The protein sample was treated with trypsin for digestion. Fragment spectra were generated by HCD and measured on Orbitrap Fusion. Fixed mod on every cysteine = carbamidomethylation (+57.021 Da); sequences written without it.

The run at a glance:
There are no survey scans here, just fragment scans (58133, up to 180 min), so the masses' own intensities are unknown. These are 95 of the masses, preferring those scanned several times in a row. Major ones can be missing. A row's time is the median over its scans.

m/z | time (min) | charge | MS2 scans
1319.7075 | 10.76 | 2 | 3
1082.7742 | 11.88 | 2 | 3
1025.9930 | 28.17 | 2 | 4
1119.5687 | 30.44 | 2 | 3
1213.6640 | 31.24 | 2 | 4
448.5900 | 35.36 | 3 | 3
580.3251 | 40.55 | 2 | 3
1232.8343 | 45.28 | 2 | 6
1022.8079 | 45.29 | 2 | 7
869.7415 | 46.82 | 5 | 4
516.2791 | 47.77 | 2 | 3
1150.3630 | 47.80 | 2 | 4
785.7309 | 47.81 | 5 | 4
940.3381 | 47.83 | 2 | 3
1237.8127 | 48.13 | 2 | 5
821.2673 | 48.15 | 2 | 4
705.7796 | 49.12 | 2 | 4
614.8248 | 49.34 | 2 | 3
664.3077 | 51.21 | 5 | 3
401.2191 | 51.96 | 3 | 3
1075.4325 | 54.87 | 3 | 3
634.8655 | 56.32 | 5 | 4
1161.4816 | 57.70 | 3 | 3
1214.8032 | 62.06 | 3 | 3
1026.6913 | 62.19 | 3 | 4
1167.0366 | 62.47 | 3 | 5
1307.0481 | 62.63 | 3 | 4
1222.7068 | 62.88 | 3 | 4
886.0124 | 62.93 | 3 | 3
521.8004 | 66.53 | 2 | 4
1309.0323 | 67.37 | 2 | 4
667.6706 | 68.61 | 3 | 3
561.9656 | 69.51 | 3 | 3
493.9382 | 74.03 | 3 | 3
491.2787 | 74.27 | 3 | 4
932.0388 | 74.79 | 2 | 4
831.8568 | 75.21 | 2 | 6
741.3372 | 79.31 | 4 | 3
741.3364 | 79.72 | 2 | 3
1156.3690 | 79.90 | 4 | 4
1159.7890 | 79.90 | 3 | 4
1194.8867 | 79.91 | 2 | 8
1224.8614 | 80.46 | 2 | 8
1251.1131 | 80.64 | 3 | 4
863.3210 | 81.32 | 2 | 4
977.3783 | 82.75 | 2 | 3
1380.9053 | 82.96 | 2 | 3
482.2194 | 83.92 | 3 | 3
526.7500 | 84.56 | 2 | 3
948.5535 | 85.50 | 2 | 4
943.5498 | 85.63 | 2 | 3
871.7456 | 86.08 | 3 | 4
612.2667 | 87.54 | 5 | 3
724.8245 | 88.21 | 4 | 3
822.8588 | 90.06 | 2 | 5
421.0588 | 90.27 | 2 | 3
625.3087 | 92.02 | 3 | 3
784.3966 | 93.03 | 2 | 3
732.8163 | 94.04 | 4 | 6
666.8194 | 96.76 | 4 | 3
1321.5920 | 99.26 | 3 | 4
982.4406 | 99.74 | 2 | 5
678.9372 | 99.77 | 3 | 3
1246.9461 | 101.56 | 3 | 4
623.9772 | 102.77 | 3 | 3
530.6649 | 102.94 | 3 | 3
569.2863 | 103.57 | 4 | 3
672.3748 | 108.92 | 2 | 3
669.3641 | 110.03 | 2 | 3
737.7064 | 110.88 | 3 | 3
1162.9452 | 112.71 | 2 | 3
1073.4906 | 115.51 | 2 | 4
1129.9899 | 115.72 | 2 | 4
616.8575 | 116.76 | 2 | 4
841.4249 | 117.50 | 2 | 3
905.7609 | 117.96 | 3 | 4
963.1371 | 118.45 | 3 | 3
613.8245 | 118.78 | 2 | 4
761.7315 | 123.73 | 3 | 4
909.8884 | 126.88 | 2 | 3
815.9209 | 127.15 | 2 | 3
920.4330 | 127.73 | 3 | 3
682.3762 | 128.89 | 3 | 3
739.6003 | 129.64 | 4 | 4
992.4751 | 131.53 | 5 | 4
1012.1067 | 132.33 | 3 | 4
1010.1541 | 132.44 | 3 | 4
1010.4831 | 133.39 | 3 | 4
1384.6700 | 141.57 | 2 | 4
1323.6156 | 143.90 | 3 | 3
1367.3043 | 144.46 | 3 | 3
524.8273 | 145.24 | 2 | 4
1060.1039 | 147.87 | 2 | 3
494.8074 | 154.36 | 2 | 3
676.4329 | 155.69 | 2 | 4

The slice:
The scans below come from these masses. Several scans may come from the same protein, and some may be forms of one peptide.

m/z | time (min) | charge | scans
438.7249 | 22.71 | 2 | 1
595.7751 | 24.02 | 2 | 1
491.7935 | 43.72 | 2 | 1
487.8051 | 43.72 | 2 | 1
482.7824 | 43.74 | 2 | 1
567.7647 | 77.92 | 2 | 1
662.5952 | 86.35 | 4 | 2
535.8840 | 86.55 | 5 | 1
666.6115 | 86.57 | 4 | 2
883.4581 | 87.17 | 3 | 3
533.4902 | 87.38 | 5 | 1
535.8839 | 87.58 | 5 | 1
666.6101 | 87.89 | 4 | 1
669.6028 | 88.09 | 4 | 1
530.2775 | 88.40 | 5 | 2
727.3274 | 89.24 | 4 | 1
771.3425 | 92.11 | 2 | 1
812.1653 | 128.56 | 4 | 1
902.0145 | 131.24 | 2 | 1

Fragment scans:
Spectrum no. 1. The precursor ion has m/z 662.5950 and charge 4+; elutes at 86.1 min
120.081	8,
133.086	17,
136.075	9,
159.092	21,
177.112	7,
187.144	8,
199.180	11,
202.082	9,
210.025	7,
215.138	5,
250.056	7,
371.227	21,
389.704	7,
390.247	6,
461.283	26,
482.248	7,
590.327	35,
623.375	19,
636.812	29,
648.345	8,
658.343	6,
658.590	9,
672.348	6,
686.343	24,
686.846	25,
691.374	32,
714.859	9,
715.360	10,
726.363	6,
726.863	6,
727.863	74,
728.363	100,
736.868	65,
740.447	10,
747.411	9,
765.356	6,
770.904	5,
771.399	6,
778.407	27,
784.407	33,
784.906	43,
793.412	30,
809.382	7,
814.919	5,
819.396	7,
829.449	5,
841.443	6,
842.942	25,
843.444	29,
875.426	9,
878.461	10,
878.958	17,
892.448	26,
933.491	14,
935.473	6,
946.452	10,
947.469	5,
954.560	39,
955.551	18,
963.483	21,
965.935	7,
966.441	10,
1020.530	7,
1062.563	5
Sequence: VRYTQVWSHDVTIVANSTEASRK (confident, 99%)
Annotated peaks:
m/z 390.247: y_3
m/z 461.283: y_4
m/z 590.327: y_5
m/z 691.374: y_6
m/z 778.407: y_7
m/z 389.704: y_7^2
m/z 892.448: y_8
m/z 963.483: y_9
m/z 482.248: y_9^2
m/z 1062.563: y_10
m/z 648.345: b_5
m/z 747.411: b_6
m/z 933.491: b_7
m/z 1020.530: b_8
m/z 636.812: b_10^2
m/z 686.343: b_11^2
m/z 736.868: b_12^2
m/z 793.412: b_13^2
m/z 842.942: b_14^2
m/z 878.461: b_15^2
m/z 935.473: b_16^2
m/z 875.426: y_8-NH3
m/z 946.452: y_9-NH3
m/z 120.081: b_2-NH3^2
m/z 727.863: b_12-H2O^2
m/z 728.363: b_12-NH3^2
m/z 784.407: b_13-H2O^2
m/z 784.906: b_13-NH3^2
m/z 658.343: precursor-NH3^4
m/z 187.144: TI-CO internal
m/z 202.082: NS internal
m/z 215.138: TI internal
m/z 136.075: Imm-Y
m/z 159.092: Imm-W
m/z 658.590: precursor-NH3^4 M+1
m/z 686.846: b_11^2 M+1
m/z 843.444: b_14^2 M+1
m/z 878.958: b_15^2 M+1

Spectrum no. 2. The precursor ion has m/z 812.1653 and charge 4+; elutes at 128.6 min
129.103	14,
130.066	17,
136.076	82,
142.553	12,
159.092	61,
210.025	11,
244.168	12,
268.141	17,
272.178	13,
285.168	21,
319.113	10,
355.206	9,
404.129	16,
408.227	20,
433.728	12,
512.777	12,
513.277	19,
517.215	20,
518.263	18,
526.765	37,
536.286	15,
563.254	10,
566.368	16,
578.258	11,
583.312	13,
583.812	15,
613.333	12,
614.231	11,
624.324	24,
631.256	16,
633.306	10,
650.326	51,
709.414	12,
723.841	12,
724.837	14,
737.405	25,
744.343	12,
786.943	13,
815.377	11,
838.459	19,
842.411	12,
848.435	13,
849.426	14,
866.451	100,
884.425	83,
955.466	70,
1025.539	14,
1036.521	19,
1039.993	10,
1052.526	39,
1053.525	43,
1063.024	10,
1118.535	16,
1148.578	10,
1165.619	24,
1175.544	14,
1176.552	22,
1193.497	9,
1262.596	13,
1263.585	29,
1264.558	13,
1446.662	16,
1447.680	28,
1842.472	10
Sequence: QRPGQGLEWIGRIAP[Oxidation]GSGSTYYNEMFKGK picked at isotope +2 (tentative, 60%); or QRPGQGLEWIGRIAPGSGSTYYNEM[Oxidation]FKGK picked at isotope +2 (doubtful, 25%); or none of these (doubtful, 15%)
The peaks do not settle the modification site.
Annotated peaks, assuming the first:
m/z 1039.993: y_19^2
m/z 285.168: b_2
m/z 624.324: b_6
m/z 737.405: b_7
m/z 866.451: b_8
m/z 433.728: b_8^2
m/z 1052.526: b_9
m/z 526.765: b_9^2
m/z 1165.619: b_10
m/z 583.312: b_10^2
m/z 838.459: b_15^2
m/z 129.103: y_1-H2O
m/z 1262.596: y_10-H2O
m/z 1263.585: y_10-NH3
m/z 268.141: b_2-NH3
m/z 848.435: b_8-H2O
m/z 849.426: b_8-NH3
m/z 518.263: b_9-NH3^2
m/z 1148.578: b_10-NH3
m/z 1447.680: b_26-H2O^2
m/z 709.414: a_7
m/z 136.076: Imm-Y
m/z 159.092: Imm-W
m/z 583.812: b_10^2 M+1
m/z 1053.525: b_9 M+1

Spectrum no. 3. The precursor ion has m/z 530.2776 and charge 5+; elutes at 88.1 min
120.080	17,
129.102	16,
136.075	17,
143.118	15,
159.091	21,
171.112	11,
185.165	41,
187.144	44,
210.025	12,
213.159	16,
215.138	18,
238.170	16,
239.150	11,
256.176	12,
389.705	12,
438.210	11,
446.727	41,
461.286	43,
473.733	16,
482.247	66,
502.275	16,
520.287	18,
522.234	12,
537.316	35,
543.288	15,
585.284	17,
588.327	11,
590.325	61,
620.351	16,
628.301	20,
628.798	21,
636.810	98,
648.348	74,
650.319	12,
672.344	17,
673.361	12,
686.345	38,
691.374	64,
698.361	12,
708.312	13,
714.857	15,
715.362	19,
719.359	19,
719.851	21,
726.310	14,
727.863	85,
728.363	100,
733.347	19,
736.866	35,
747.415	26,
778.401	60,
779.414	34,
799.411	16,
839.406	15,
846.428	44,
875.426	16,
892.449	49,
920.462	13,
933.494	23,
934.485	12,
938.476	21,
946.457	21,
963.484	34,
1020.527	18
The same neutral mass as scan 1, in a different charge state, but 2 min later. The peaks in common include scan 1's y_4, y_5, y_6, y_7, y_7^2, y_8, y_9 and y_9^2.
Sequence: VRYTQVWSHDVTIVANSTEASRK (confident, 99%)
Annotated peaks:
m/z 461.286: y_4
m/z 590.325: y_5
m/z 691.374: y_6
m/z 778.401: y_7
m/z 389.705: y_7^2
m/z 892.449: y_8
m/z 446.727: y_8^2
m/z 963.484: y_9
m/z 482.247: y_9^2
m/z 588.327: y_11^2
m/z 543.288: y_15^3
m/z 256.176: b_2
m/z 520.287: b_4
m/z 648.348: b_5
m/z 747.415: b_6
m/z 933.494: b_7
m/z 1020.527: b_8
m/z 636.810: b_10^2
m/z 686.345: b_11^2
m/z 736.866: b_12^2
m/z 129.102: y_1-H2O
m/z 673.361: y_6-H2O
m/z 875.426: y_8-NH3
m/z 438.210: y_8-NH3^2
m/z 946.457: y_9-NH3
m/z 473.733: y_9-NH3^2
m/z 238.170: b_2-H2O
m/z 239.150: b_2-NH3
m/z 120.080: b_2-NH3^2
m/z 502.275: b_4-H2O
m/z 628.301: b_10-NH3^2
m/z 727.863: b_12-H2O^2
m/z 728.363: b_12-NH3^2
m/z 620.351: a_5
m/z 143.118: VA-CO internal
m/z 171.112: VA internal
m/z 185.165: IV-CO internal
m/z 187.144: TI-CO internal
m/z 213.159: IV internal
m/z 215.138: TI internal
m/z 136.075: Imm-Y
m/z 159.091: Imm-W
m/z 628.798: b_10-NH3^2 M+1

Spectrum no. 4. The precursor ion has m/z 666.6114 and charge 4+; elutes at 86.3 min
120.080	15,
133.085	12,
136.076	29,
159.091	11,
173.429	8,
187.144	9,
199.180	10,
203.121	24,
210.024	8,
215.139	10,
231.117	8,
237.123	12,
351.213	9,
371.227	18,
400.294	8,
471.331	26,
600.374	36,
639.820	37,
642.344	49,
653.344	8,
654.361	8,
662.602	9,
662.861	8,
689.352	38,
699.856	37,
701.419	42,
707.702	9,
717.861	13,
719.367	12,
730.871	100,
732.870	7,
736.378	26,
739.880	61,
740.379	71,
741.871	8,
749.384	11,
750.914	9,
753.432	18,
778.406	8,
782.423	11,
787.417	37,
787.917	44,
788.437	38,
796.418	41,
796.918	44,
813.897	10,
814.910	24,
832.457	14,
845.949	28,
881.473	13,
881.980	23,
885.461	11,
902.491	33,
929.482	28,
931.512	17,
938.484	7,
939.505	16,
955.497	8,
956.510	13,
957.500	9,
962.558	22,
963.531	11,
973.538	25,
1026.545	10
Sequence: VR[Label:13C(6)]YTQVWSHDVTIVANSTEASR[Label:13C(6)]K[Label:2H(4)] (confident, 99%)
Annotated peaks:
m/z 400.294: y_3
m/z 471.331: y_4
m/z 600.374: y_5
m/z 701.419: y_6
m/z 351.213: y_6^2
m/z 788.437: y_7
m/z 902.491: y_8
m/z 973.538: y_9
m/z 750.914: y_14^2
m/z 654.361: b_5
m/z 753.432: b_6
m/z 939.505: b_7
m/z 1026.545: b_8
m/z 639.820: b_10^2
m/z 689.352: b_11^2
m/z 739.880: b_12^2
m/z 796.418: b_13^2
m/z 845.949: b_14^2
m/z 881.473: b_15^2
m/z 938.484: b_16^2
m/z 885.461: y_8-NH3
m/z 956.510: y_9-NH3
m/z 730.871: b_12-H2O^2
m/z 787.417: b_13-H2O^2
m/z 787.917: b_13-NH3^2
m/z 929.482: b_16-H2O^2
m/z 187.144: TI-CO internal
m/z 215.139: TI internal
m/z 136.076: Imm-Y
m/z 159.091: Imm-W
m/z 740.379: b_12^2 M+1
m/z 796.918: b_13^2 M+1
m/z 881.980: b_15^2 M+1

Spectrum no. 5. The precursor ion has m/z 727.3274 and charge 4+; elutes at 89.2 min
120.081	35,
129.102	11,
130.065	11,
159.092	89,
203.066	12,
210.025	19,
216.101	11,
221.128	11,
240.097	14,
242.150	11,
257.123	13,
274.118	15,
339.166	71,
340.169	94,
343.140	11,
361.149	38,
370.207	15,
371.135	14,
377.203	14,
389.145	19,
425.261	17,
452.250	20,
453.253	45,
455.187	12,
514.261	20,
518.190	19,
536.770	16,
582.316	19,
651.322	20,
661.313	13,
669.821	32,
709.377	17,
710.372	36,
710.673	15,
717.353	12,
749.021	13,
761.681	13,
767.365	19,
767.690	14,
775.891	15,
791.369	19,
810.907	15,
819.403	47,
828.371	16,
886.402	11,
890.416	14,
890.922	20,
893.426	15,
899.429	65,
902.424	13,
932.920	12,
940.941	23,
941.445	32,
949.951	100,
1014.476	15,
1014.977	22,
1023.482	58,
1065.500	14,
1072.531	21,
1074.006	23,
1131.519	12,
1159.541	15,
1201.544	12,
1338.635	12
Sequence: SN[Deamidated]WEAGNTFTCSVLHEGLHNHHTEK (confident, 98%)
Annotated peaks:
m/z 377.203: y_3
m/z 514.261: y_4
m/z 651.322: y_5
m/z 902.424: y_7
m/z 1072.531: y_9
m/z 536.770: y_9^2
m/z 1338.635: y_11
m/z 669.821: y_11^2
m/z 775.891: y_13^2
m/z 819.403: y_14^2
m/z 899.429: y_15^2
m/z 949.951: y_16^2
m/z 1023.482: y_17^2
m/z 1074.006: y_18^2
m/z 1159.541: y_20^2
m/z 203.066: b_2
m/z 389.145: b_3
m/z 518.190: b_4
m/z 129.102: y_1-H2O
m/z 661.313: y_11-NH3^2
m/z 717.353: y_12-H2O^2
m/z 810.907: y_14-NH3^2
m/z 890.416: y_15-H2O^2
m/z 890.922: y_15-NH3^2
m/z 940.941: y_16-H2O^2
m/z 941.445: y_16-NH3^2
m/z 1014.476: y_17-H2O^2
m/z 1014.977: y_17-NH3^2
m/z 1065.500: y_18-NH3^2
m/z 371.135: b_3-H2O
m/z 361.149: a_3
m/z 120.081: Imm-F
m/z 159.092: Imm-W

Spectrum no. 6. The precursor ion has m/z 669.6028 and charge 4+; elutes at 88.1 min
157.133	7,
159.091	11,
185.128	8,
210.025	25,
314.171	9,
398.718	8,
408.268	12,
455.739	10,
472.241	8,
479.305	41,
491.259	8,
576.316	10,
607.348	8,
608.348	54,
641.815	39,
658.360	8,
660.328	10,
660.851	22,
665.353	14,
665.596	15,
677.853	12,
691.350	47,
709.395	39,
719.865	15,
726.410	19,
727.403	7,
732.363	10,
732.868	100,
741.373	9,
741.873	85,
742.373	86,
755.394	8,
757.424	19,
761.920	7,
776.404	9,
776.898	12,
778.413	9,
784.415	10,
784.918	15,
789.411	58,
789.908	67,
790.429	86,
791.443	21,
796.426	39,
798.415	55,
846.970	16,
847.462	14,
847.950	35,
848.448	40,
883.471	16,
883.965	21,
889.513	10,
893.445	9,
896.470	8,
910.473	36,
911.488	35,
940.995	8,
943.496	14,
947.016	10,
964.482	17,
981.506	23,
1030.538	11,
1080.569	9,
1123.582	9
Sequence: VR[Label:13C(6)15N(4)]YTQVWSHDVTIVANSTEASR[Label:13C(6)15N(4)]K[Label:13C(6)15N(2)] (confident, 99%)
Annotated peaks:
m/z 408.268: y_3
m/z 479.305: y_4
m/z 608.348: y_5
m/z 709.395: y_6
m/z 796.426: y_7
m/z 398.718: y_7^2
m/z 910.473: y_8
m/z 455.739: y_8^2
m/z 981.506: y_9
m/z 491.259: y_9^2
m/z 1080.569: y_10
m/z 658.360: b_5
m/z 757.424: b_6
m/z 943.496: b_7
m/z 1030.538: b_8
m/z 641.815: b_10^2
m/z 691.350: b_11^2
m/z 741.873: b_12^2
m/z 798.415: b_13^2
m/z 847.950: b_14^2
m/z 883.471: b_15^2
m/z 778.413: y_7-H2O
m/z 893.445: y_8-NH3
m/z 964.482: y_9-NH3
m/z 732.868: b_12-H2O^2
m/z 789.411: b_13-H2O^2
m/z 789.908: b_13-NH3^2
m/z 665.353: precursor-NH3^4
m/z 159.091: Imm-W
m/z 742.373: b_12^2 M+1
m/z 848.448: b_14^2 M+1
m/z 883.965: b_15^2 M+1

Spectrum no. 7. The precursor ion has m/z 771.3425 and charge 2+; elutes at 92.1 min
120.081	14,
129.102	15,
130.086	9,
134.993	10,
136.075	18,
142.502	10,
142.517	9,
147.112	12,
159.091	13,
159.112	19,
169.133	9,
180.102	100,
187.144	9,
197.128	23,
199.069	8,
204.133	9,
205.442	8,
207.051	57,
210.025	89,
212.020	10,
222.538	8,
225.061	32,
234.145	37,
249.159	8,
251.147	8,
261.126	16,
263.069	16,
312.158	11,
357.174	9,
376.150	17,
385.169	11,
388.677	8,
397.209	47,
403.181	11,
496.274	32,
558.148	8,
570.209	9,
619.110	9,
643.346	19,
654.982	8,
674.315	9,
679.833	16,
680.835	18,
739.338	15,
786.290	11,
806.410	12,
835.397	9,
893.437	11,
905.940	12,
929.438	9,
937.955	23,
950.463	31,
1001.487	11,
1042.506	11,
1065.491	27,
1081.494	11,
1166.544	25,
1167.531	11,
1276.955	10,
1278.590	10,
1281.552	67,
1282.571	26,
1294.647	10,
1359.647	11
Sequence: IM[Oxidation]DTDGSYFVYSK (confident, 99%)
Annotated peaks:
m/z 147.112: y_1
m/z 234.145: y_2
m/z 397.209: y_3
m/z 496.274: y_4
m/z 643.346: y_5
m/z 806.410: y_6
m/z 893.437: y_7
m/z 950.463: y_8
m/z 1065.491: y_9
m/z 1166.544: y_10
m/z 1281.552: y_11
m/z 261.126: b_2
m/z 376.150: b_3
m/z 129.102: y_1-H2O
m/z 130.086: y_1-NH3
m/z 197.128: b_2-CH4SO
m/z 312.158: b_3-CH4SO
m/z 120.081: Imm-F
m/z 136.075: Imm-Y

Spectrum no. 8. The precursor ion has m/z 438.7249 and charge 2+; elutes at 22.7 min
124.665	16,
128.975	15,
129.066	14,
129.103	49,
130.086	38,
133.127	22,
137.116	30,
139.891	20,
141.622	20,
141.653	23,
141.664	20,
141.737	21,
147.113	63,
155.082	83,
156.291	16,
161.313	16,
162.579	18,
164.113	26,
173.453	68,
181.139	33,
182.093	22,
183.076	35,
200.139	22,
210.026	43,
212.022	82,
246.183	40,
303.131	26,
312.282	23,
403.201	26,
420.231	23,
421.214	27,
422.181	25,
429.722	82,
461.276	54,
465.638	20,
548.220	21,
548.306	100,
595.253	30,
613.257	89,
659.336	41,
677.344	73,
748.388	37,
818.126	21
Sequence: QAESSQVK (confident, 99%)
Annotated peaks:
m/z 147.113: y_1
m/z 246.183: y_2
m/z 461.276: y_4
m/z 548.306: y_5
m/z 677.344: y_6
m/z 748.388: y_7
m/z 129.103: y_1-H2O
m/z 130.086: y_1-NH3
m/z 659.336: y_6-H2O
m/z 182.093: b_2-H2O
m/z 183.076: b_2-NH3
m/z 613.257: b_6-H2O
m/z 429.722: precursor-H2O^2
m/z 303.131: SSQ internal

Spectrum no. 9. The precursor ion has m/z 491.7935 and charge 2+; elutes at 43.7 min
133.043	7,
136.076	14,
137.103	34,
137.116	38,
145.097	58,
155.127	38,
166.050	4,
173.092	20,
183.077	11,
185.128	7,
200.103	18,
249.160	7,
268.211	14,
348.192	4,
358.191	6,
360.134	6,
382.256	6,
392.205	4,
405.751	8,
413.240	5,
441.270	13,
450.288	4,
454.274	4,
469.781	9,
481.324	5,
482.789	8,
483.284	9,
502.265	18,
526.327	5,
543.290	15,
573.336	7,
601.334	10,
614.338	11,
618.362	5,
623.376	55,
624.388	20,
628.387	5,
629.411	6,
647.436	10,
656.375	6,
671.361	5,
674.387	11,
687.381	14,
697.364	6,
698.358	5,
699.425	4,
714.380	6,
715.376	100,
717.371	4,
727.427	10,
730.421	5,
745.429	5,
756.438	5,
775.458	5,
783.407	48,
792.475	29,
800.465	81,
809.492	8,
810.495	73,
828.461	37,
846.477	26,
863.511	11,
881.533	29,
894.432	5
Sequence: TAYR[Label:13C(6)15N(4)]VNLK[Label:13C(6)15N(2)] (confident, 99%)
Annotated peaks:
m/z 155.127: y_1
m/z 268.211: y_2
m/z 382.256: y_3
m/z 481.324: y_4
m/z 647.436: y_5
m/z 810.495: y_6
m/z 405.751: y_6^2
m/z 881.533: y_7
m/z 441.270: y_7^2
m/z 173.092: b_2
m/z 502.265: b_4
m/z 601.334: b_5
m/z 715.376: b_6
m/z 358.191: b_6^2
m/z 828.461: b_7
m/z 137.116: y_1-H2O
m/z 697.364: b_6-H2O
m/z 145.097: a_2
m/z 573.336: a_5
m/z 687.381: a_6
m/z 800.465: a_7
m/z 482.789: precursor-H2O^2
m/z 483.284: precursor-NH3^2
m/z 543.290: YR[Label:13C(6)15N(4)]VN internal
m/z 136.076: Imm-Y

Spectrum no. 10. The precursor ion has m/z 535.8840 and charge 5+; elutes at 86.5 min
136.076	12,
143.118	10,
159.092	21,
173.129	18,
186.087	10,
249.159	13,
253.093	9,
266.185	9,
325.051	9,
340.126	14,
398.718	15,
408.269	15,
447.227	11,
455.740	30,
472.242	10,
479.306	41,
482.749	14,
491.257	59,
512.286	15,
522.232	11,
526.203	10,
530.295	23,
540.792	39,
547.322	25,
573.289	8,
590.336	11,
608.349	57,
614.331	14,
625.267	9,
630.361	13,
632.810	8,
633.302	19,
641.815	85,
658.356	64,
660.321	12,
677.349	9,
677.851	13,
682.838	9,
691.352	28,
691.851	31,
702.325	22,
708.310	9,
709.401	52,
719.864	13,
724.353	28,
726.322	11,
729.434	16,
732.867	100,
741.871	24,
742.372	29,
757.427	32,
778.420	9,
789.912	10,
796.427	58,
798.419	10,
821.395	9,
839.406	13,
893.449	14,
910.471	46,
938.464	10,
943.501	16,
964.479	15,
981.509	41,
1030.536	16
The same neutral mass as scan 6, in a different charge state, but 2 min earlier. The peaks in common include scan 6's y_5, y_6, y_7, y_7^2, y_8, y_8^2, y_9 and y_9^2.
Sequence: VR[Label:13C(6)15N(4)]YTQVWSHDVTIVANSTEASR[Label:13C(6)15N(4)]K[Label:13C(6)15N(2)] (confident, 99%)
Annotated peaks:
m/z 408.269: y_3
m/z 479.306: y_4
m/z 608.349: y_5
m/z 709.401: y_6
m/z 796.427: y_7
m/z 398.718: y_7^2
m/z 910.471: y_8
m/z 455.740: y_8^2
m/z 981.509: y_9
m/z 491.257: y_9^2
m/z 540.792: y_10^2
m/z 266.185: b_2
m/z 530.295: b_4
m/z 658.356: b_5
m/z 757.427: b_6
m/z 943.501: b_7
m/z 1030.536: b_8
m/z 641.815: b_10^2
m/z 691.352: b_11^2
m/z 741.871: b_12^2
m/z 798.419: b_13^2
m/z 590.336: y_5-H2O
m/z 778.420: y_7-H2O
m/z 893.449: y_8-NH3
m/z 447.227: y_8-NH3^2
m/z 964.479: y_9-NH3
m/z 482.749: y_9-NH3^2
m/z 249.159: b_2-NH3
m/z 512.286: b_4-H2O
m/z 632.810: b_10-H2O^2
m/z 633.302: b_10-NH3^2
m/z 682.838: b_11-NH3^2
m/z 732.867: b_12-H2O^2
m/z 630.361: a_5
m/z 729.434: a_6
m/z 186.087: AN internal
m/z 253.093: HD internal
m/z 340.126: SHD internal
m/z 526.203: WSHD internal
m/z 136.076: Imm-Y
m/z 159.092: Imm-W
m/z 691.851: b_11^2 M+1
m/z 742.372: b_12^2 M+1

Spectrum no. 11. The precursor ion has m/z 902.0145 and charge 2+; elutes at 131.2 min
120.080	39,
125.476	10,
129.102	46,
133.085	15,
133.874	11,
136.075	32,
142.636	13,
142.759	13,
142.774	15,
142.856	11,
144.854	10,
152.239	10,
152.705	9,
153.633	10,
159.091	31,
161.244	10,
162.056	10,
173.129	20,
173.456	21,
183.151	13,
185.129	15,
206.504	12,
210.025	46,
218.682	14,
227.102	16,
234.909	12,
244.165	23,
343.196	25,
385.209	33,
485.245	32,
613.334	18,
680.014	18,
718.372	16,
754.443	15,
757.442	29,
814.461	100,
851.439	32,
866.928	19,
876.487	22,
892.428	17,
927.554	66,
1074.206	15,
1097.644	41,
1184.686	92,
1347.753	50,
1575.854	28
Sequence: VKDLYSGLIGPLIVCR (confident, 98%)
Annotated peaks:
m/z 757.442: y_6
m/z 814.461: y_7
m/z 927.554: y_8
m/z 1097.644: y_10
m/z 1184.686: y_11
m/z 1347.753: y_12
m/z 1575.854: y_14
m/z 343.196: b_3
m/z 876.487: b_8
m/z 136.075: Imm-Y

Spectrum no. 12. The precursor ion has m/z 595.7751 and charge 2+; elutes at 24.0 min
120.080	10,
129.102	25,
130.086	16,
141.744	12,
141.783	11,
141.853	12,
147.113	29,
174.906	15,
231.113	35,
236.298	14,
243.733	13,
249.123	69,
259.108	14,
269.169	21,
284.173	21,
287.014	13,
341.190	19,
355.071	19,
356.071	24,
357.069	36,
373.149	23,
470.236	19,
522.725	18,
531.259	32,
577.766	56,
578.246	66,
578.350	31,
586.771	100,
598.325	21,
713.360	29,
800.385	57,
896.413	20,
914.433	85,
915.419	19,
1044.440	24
Sequence: EFNSDKEGHK (confident, 99%)
Annotated peaks:
m/z 147.113: y_1
m/z 284.173: y_2
m/z 341.190: y_3
m/z 470.236: y_4
m/z 598.325: y_5
m/z 713.360: y_6
m/z 800.385: y_7
m/z 914.433: y_8
m/z 531.259: y_9^2
m/z 1044.440: b_9
m/z 522.725: b_9^2
m/z 129.102: y_1-H2O
m/z 130.086: y_1-NH3
m/z 896.413: y_8-H2O
m/z 259.108: b_2-H2O
m/z 373.149: b_3-H2O
m/z 249.123: a_2
m/z 586.771: precursor-H2O^2
m/z 120.080: Imm-F

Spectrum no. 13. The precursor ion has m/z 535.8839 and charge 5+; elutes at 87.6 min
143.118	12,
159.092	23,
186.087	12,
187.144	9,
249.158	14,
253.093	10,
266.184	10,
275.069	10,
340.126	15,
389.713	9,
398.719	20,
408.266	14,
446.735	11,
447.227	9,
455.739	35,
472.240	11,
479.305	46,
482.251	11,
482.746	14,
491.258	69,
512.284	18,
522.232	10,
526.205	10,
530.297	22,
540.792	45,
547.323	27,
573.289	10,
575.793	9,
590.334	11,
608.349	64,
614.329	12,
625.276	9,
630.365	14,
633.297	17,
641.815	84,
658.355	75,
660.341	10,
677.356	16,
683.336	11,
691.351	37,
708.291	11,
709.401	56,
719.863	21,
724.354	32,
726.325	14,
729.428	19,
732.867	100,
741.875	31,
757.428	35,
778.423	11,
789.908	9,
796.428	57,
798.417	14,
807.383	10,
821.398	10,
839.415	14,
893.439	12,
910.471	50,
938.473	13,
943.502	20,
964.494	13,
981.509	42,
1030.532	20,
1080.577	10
Same precursor as scan 10. Shared peaks include that scan's y_6, y_7, y_7^2, y_8, y_8^2, y_9, y_9^2 and y_10^2.
Sequence: VR[Label:13C(6)15N(4)]YTQVWSHDVTIVANSTEASR[Label:13C(6)15N(4)]K[Label:13C(6)15N(2)] (confident, 99%)
Annotated peaks:
m/z 408.266: y_3
m/z 479.305: y_4
m/z 608.349: y_5
m/z 709.401: y_6
m/z 796.428: y_7
m/z 398.719: y_7^2
m/z 910.471: y_8
m/z 455.739: y_8^2
m/z 981.509: y_9
m/z 491.258: y_9^2
m/z 1080.577: y_10
m/z 540.792: y_10^2
m/z 266.184: b_2
m/z 530.297: b_4
m/z 658.355: b_5
m/z 757.428: b_6
m/z 943.502: b_7
m/z 1030.532: b_8
m/z 641.815: b_10^2
m/z 691.351: b_11^2
m/z 741.875: b_12^2
m/z 798.417: b_13^2
m/z 590.334: y_5-H2O
m/z 778.423: y_7-H2O
m/z 389.713: y_7-H2O^2
m/z 893.439: y_8-NH3
m/z 446.735: y_8-H2O^2
m/z 447.227: y_8-NH3^2
m/z 482.251: y_9-H2O^2
m/z 482.746: y_9-NH3^2
m/z 249.158: b_2-NH3
m/z 512.284: b_4-H2O
m/z 575.793: b_9-NH3^2
m/z 633.297: b_10-NH3^2
m/z 732.867: b_12-H2O^2
m/z 789.908: b_13-NH3^2
m/z 630.365: a_5
m/z 729.428: a_6
m/z 186.087: AN internal
m/z 253.093: HD internal
m/z 340.126: SHD internal
m/z 526.205: WSHD internal
m/z 159.092: Imm-W

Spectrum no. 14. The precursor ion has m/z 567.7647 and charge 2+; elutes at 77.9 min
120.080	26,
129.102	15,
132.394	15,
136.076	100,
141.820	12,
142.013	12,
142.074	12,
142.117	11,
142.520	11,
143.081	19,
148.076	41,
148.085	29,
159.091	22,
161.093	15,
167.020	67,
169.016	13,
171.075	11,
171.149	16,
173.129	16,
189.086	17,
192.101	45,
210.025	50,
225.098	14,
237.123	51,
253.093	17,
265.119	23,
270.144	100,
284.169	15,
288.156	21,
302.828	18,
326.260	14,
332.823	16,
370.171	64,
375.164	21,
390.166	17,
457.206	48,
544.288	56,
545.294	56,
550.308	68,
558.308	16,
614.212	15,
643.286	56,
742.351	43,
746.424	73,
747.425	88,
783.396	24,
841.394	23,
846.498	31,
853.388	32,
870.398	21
Sequence: YTQVWSHDV (confident, 99%)
Annotated peaks:
m/z 370.171: y_3
m/z 457.206: y_4
m/z 643.286: y_5
m/z 742.351: y_6
m/z 870.398: y_7
m/z 265.119: b_2
m/z 853.388: y_7-NH3
m/z 375.164: b_3-H2O
m/z 237.123: a_2
m/z 136.076: Imm-Y
m/z 159.091: Imm-W

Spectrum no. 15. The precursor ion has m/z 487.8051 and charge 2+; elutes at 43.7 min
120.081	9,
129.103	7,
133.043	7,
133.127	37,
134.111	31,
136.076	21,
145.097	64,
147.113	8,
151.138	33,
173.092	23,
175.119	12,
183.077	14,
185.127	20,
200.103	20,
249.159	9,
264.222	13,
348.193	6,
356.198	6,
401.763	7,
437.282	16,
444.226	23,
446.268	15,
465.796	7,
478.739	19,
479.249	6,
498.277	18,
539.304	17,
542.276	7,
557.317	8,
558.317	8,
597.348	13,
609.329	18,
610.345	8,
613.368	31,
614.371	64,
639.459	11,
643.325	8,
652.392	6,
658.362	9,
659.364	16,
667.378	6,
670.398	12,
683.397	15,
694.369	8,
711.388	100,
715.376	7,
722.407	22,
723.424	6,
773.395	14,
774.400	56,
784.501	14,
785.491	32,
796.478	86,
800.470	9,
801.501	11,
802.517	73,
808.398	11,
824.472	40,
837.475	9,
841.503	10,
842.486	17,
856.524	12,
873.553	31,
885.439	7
Relative to scan 9, this peptide measures about 7.98 Da lighter. Shared peaks include that scan's b_2. Shifted by that mass, divided by the ion's charge: scan 9's y_5 to 639.459, y_6 to 802.517, y_6^2 to 401.763, y_7 to 873.553, y_7^2 to 437.282.
Sequence: TAYR[Label:13C(6)]VNLK[Label:2H(4)] (confident, 99%)
Annotated peaks:
m/z 151.138: y_1
m/z 264.222: y_2
m/z 639.459: y_5
m/z 802.517: y_6
m/z 401.763: y_6^2
m/z 873.553: y_7
m/z 437.282: y_7^2
m/z 173.092: b_2
m/z 498.277: b_4
m/z 597.348: b_5
m/z 711.388: b_6
m/z 356.198: b_6^2
m/z 824.472: b_7
m/z 133.127: y_1-H2O
m/z 134.111: y_1-NH3
m/z 785.491: y_6-NH3
m/z 856.524: y_7-NH3
m/z 694.369: b_6-NH3
m/z 145.097: a_2
m/z 683.397: a_6
m/z 796.478: a_7
m/z 539.304: YR[Label:13C(6)]VN internal
m/z 136.076: Imm-Y

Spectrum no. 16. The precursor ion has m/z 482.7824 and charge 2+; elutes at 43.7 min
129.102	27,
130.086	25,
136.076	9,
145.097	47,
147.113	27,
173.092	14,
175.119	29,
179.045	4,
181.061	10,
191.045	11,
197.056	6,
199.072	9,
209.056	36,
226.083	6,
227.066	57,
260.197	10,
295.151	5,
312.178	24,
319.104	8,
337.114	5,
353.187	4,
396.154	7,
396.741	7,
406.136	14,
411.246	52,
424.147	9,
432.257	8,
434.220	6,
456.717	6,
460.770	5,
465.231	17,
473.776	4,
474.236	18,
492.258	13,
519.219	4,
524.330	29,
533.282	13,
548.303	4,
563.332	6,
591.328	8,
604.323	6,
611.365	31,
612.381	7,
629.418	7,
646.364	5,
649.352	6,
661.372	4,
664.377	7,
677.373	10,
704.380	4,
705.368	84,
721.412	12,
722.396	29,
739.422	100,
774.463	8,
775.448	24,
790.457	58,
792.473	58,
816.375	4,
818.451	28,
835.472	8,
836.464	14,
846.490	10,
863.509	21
Relative to scan 15, the neutral mass is about 10.05 Da lighter. Recurring here: scan 15's b_2. Moved by the same mass, divided by the ion's charge: scan 15's y_6 to 792.473, y_6^2 to 396.741, y_7 to 863.509, y_7^2 to 432.257.
Sequence: TAYRVNLK (confident, 99%)
Annotated peaks:
m/z 147.113: y_1
m/z 260.197: y_2
m/z 792.473: y_6
m/z 396.741: y_6^2
m/z 863.509: y_7
m/z 432.257: y_7^2
m/z 173.092: b_2
m/z 492.258: b_4
m/z 591.328: b_5
m/z 705.368: b_6
m/z 353.187: b_6^2
m/z 818.451: b_7
m/z 129.102: y_1-H2O
m/z 130.086: y_1-NH3
m/z 612.381: y_5-NH3
m/z 775.448: y_6-NH3
m/z 846.490: y_7-NH3
m/z 145.097: a_2
m/z 563.332: a_5
m/z 677.373: a_6
m/z 790.457: a_7
m/z 473.776: precursor-H2O^2
m/z 533.282: YRVN internal
m/z 136.076: Imm-Y

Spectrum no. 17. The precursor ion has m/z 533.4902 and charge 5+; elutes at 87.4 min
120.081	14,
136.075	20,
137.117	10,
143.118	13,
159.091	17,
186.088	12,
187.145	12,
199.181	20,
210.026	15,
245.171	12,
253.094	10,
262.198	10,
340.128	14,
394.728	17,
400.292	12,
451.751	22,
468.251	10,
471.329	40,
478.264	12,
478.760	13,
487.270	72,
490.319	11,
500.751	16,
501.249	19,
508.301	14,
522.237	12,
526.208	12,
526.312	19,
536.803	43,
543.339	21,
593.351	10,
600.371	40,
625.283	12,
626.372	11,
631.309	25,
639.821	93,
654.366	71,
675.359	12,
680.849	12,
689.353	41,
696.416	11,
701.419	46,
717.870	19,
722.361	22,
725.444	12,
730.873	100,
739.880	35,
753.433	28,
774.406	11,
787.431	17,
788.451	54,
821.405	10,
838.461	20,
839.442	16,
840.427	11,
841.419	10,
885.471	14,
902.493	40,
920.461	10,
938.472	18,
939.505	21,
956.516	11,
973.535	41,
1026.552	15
Same neutral mass as scan 4, at another charge. Recurring here: that scan's b_12^2, y_3, y_4, y_5, y_6, y_7, y_8 and y_9.
Sequence: VR[Label:13C(6)]YTQVWSHDVTIVANSTEASR[Label:13C(6)]K[Label:2H(4)] (confident, 99%)
Annotated peaks:
m/z 400.292: y_3
m/z 471.329: y_4
m/z 600.371: y_5
m/z 701.419: y_6
m/z 788.451: y_7
m/z 394.728: y_7^2
m/z 902.493: y_8
m/z 451.751: y_8^2
m/z 973.535: y_9
m/z 487.270: y_9^2
m/z 536.803: y_10^2
m/z 593.351: y_11^2
m/z 262.198: b_2
m/z 526.312: b_4
m/z 654.366: b_5
m/z 753.433: b_6
m/z 939.505: b_7
m/z 1026.552: b_8
m/z 639.821: b_10^2
m/z 689.353: b_11^2
m/z 739.880: b_12^2
m/z 885.471: y_8-NH3
m/z 956.516: y_9-NH3
m/z 478.264: y_9-H2O^2
m/z 478.760: y_9-NH3^2
m/z 245.171: b_2-NH3
m/z 508.301: b_4-H2O
m/z 631.309: b_10-NH3^2
m/z 680.849: b_11-NH3^2
m/z 730.873: b_12-H2O^2
m/z 626.372: a_5
m/z 725.444: a_6
m/z 186.088: AN internal
m/z 253.094: HD internal
m/z 340.128: SHD internal
m/z 501.249: QVWS internal
m/z 526.208: WSHD internal
m/z 136.075: Imm-Y
m/z 159.091: Imm-W

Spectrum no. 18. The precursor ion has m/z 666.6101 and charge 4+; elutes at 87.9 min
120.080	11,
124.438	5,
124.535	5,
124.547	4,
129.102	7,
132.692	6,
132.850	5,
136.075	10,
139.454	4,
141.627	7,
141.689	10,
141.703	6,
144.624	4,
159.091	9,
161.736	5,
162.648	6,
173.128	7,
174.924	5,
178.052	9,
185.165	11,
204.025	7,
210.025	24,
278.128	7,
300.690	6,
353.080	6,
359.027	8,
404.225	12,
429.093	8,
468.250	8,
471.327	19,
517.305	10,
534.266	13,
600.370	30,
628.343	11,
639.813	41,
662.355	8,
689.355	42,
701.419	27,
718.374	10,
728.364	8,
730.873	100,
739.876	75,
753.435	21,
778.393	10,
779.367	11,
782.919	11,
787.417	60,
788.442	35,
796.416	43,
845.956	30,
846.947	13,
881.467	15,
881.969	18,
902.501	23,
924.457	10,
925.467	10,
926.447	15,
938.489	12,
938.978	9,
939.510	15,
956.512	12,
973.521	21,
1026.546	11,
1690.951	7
The same neutral mass as scan 17, at another charge. Recurring here: that scan's b_11^2, b_12^2, y_4, y_5, y_6, y_7, y_8 and y_9.
Sequence: VR[Label:13C(6)]YTQVWSHDVTIVANSTEASR[Label:13C(6)]K[Label:2H(4)] (confident, 99%)
Annotated peaks:
m/z 471.327: y_4
m/z 600.370: y_5
m/z 300.690: y_5^2
m/z 701.419: y_6
m/z 788.442: y_7
m/z 902.501: y_8
m/z 973.521: y_9
m/z 753.435: b_6
m/z 939.510: b_7
m/z 1026.546: b_8
m/z 639.813: b_10^2
m/z 689.355: b_11^2
m/z 739.876: b_12^2
m/z 796.416: b_13^2
m/z 845.956: b_14^2
m/z 881.467: b_15^2
m/z 938.489: b_16^2
m/z 956.512: y_9-NH3
m/z 730.873: b_12-H2O^2
m/z 787.417: b_13-H2O^2
m/z 662.355: precursor-NH3^4
m/z 136.075: Imm-Y
m/z 159.091: Imm-W
m/z 881.969: b_15^2 M+1

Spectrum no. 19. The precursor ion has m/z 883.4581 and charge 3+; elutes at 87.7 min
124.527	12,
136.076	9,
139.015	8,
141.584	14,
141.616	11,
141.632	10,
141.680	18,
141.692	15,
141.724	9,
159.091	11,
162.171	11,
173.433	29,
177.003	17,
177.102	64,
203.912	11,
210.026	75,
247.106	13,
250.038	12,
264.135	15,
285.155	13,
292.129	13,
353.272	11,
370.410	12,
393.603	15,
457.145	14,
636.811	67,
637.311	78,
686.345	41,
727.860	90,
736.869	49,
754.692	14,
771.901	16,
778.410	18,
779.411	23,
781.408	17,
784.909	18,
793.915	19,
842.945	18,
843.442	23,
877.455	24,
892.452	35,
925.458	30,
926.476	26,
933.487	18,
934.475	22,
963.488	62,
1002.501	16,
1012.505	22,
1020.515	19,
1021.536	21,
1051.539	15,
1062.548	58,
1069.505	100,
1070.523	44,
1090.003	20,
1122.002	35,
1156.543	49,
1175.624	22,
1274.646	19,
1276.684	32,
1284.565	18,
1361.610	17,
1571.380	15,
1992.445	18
Sequence: VRYTQVWSHDVTIVANSTEASRK picked at isotope +1 (fairly confident, 90%)
Annotated peaks:
m/z 778.410: y_7
m/z 892.452: y_8
m/z 963.488: y_9
m/z 1062.548: y_10
m/z 1175.624: y_11
m/z 1276.684: y_12
m/z 1274.646: y_22^2
m/z 933.487: b_7
m/z 1020.515: b_8
m/z 636.811: b_10^2
m/z 686.345: b_11^2
m/z 736.869: b_12^2
m/z 842.945: b_14^2
m/z 1002.501: b_8-H2O
m/z 727.860: b_12-H2O^2
m/z 784.909: b_13-NH3^2
m/z 926.476: b_16-H2O^2
m/z 877.455: precursor-NH3^3
m/z 285.155: VAN internal
m/z 136.076: Imm-Y
m/z 159.091: Imm-W
m/z 637.311: b_10^2 M+1
m/z 779.411: y_7 M+1
m/z 843.442: b_14^2 M+1

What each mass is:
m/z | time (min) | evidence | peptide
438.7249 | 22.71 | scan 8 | QAESSQVK
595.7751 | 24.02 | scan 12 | EFNSDKEGHK
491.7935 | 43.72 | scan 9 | TAYR[Label:13C(6)15N(4)]VNLK[Label:13C(6)15N(2)]
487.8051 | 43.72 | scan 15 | TAYR[Label:13C(6)]VNLK[Label:2H(4)]
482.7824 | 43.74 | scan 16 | TAYRVNLK
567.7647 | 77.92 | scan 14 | YTQVWSHDV
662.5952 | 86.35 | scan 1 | VRYTQVWSHDVTIVANSTEASRK
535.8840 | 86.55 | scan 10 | VR[Label:13C(6)15N(4)]YTQVWSHDVTIVANSTEASR[Label:13C(6)15N(4)]K[Label:13C(6)15N(2)]
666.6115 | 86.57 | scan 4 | VR[Label:13C(6)]YTQVWSHDVTIVANSTEASR[Label:13C(6)]K[Label:2H(4)]
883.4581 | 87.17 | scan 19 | VRYTQVWSHDVTIVANSTEASRK picked at isotope +1
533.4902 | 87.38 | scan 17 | VR[Label:13C(6)]YTQVWSHDVTIVANSTEASR[Label:13C(6)]K[Label:2H(4)]
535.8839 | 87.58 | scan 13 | VR[Label:13C(6)15N(4)]YTQVWSHDVTIVANSTEASR[Label:13C(6)15N(4)]K[Label:13C(6)15N(2)]
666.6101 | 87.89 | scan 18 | VR[Label:13C(6)]YTQVWSHDVTIVANSTEASR[Label:13C(6)]K[Label:2H(4)]
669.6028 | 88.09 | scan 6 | VR[Label:13C(6)15N(4)]YTQVWSHDVTIVANSTEASR[Label:13C(6)15N(4)]K[Label:13C(6)15N(2)]
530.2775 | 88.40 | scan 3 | VRYTQVWSHDVTIVANSTEASRK
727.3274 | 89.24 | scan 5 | SN[Deamidated]WEAGNTFTCSVLHEGLHNHHTEK
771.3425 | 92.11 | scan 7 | IM[Oxidation]DTDGSYFVYSK
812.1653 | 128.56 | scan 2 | QRPGQGLEWIGRIAP[Oxidation]GSGSTYYNEMFKGK picked at isotope +2 (site uncertain)
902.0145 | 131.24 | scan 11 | VKDLYSGLIGPLIVCR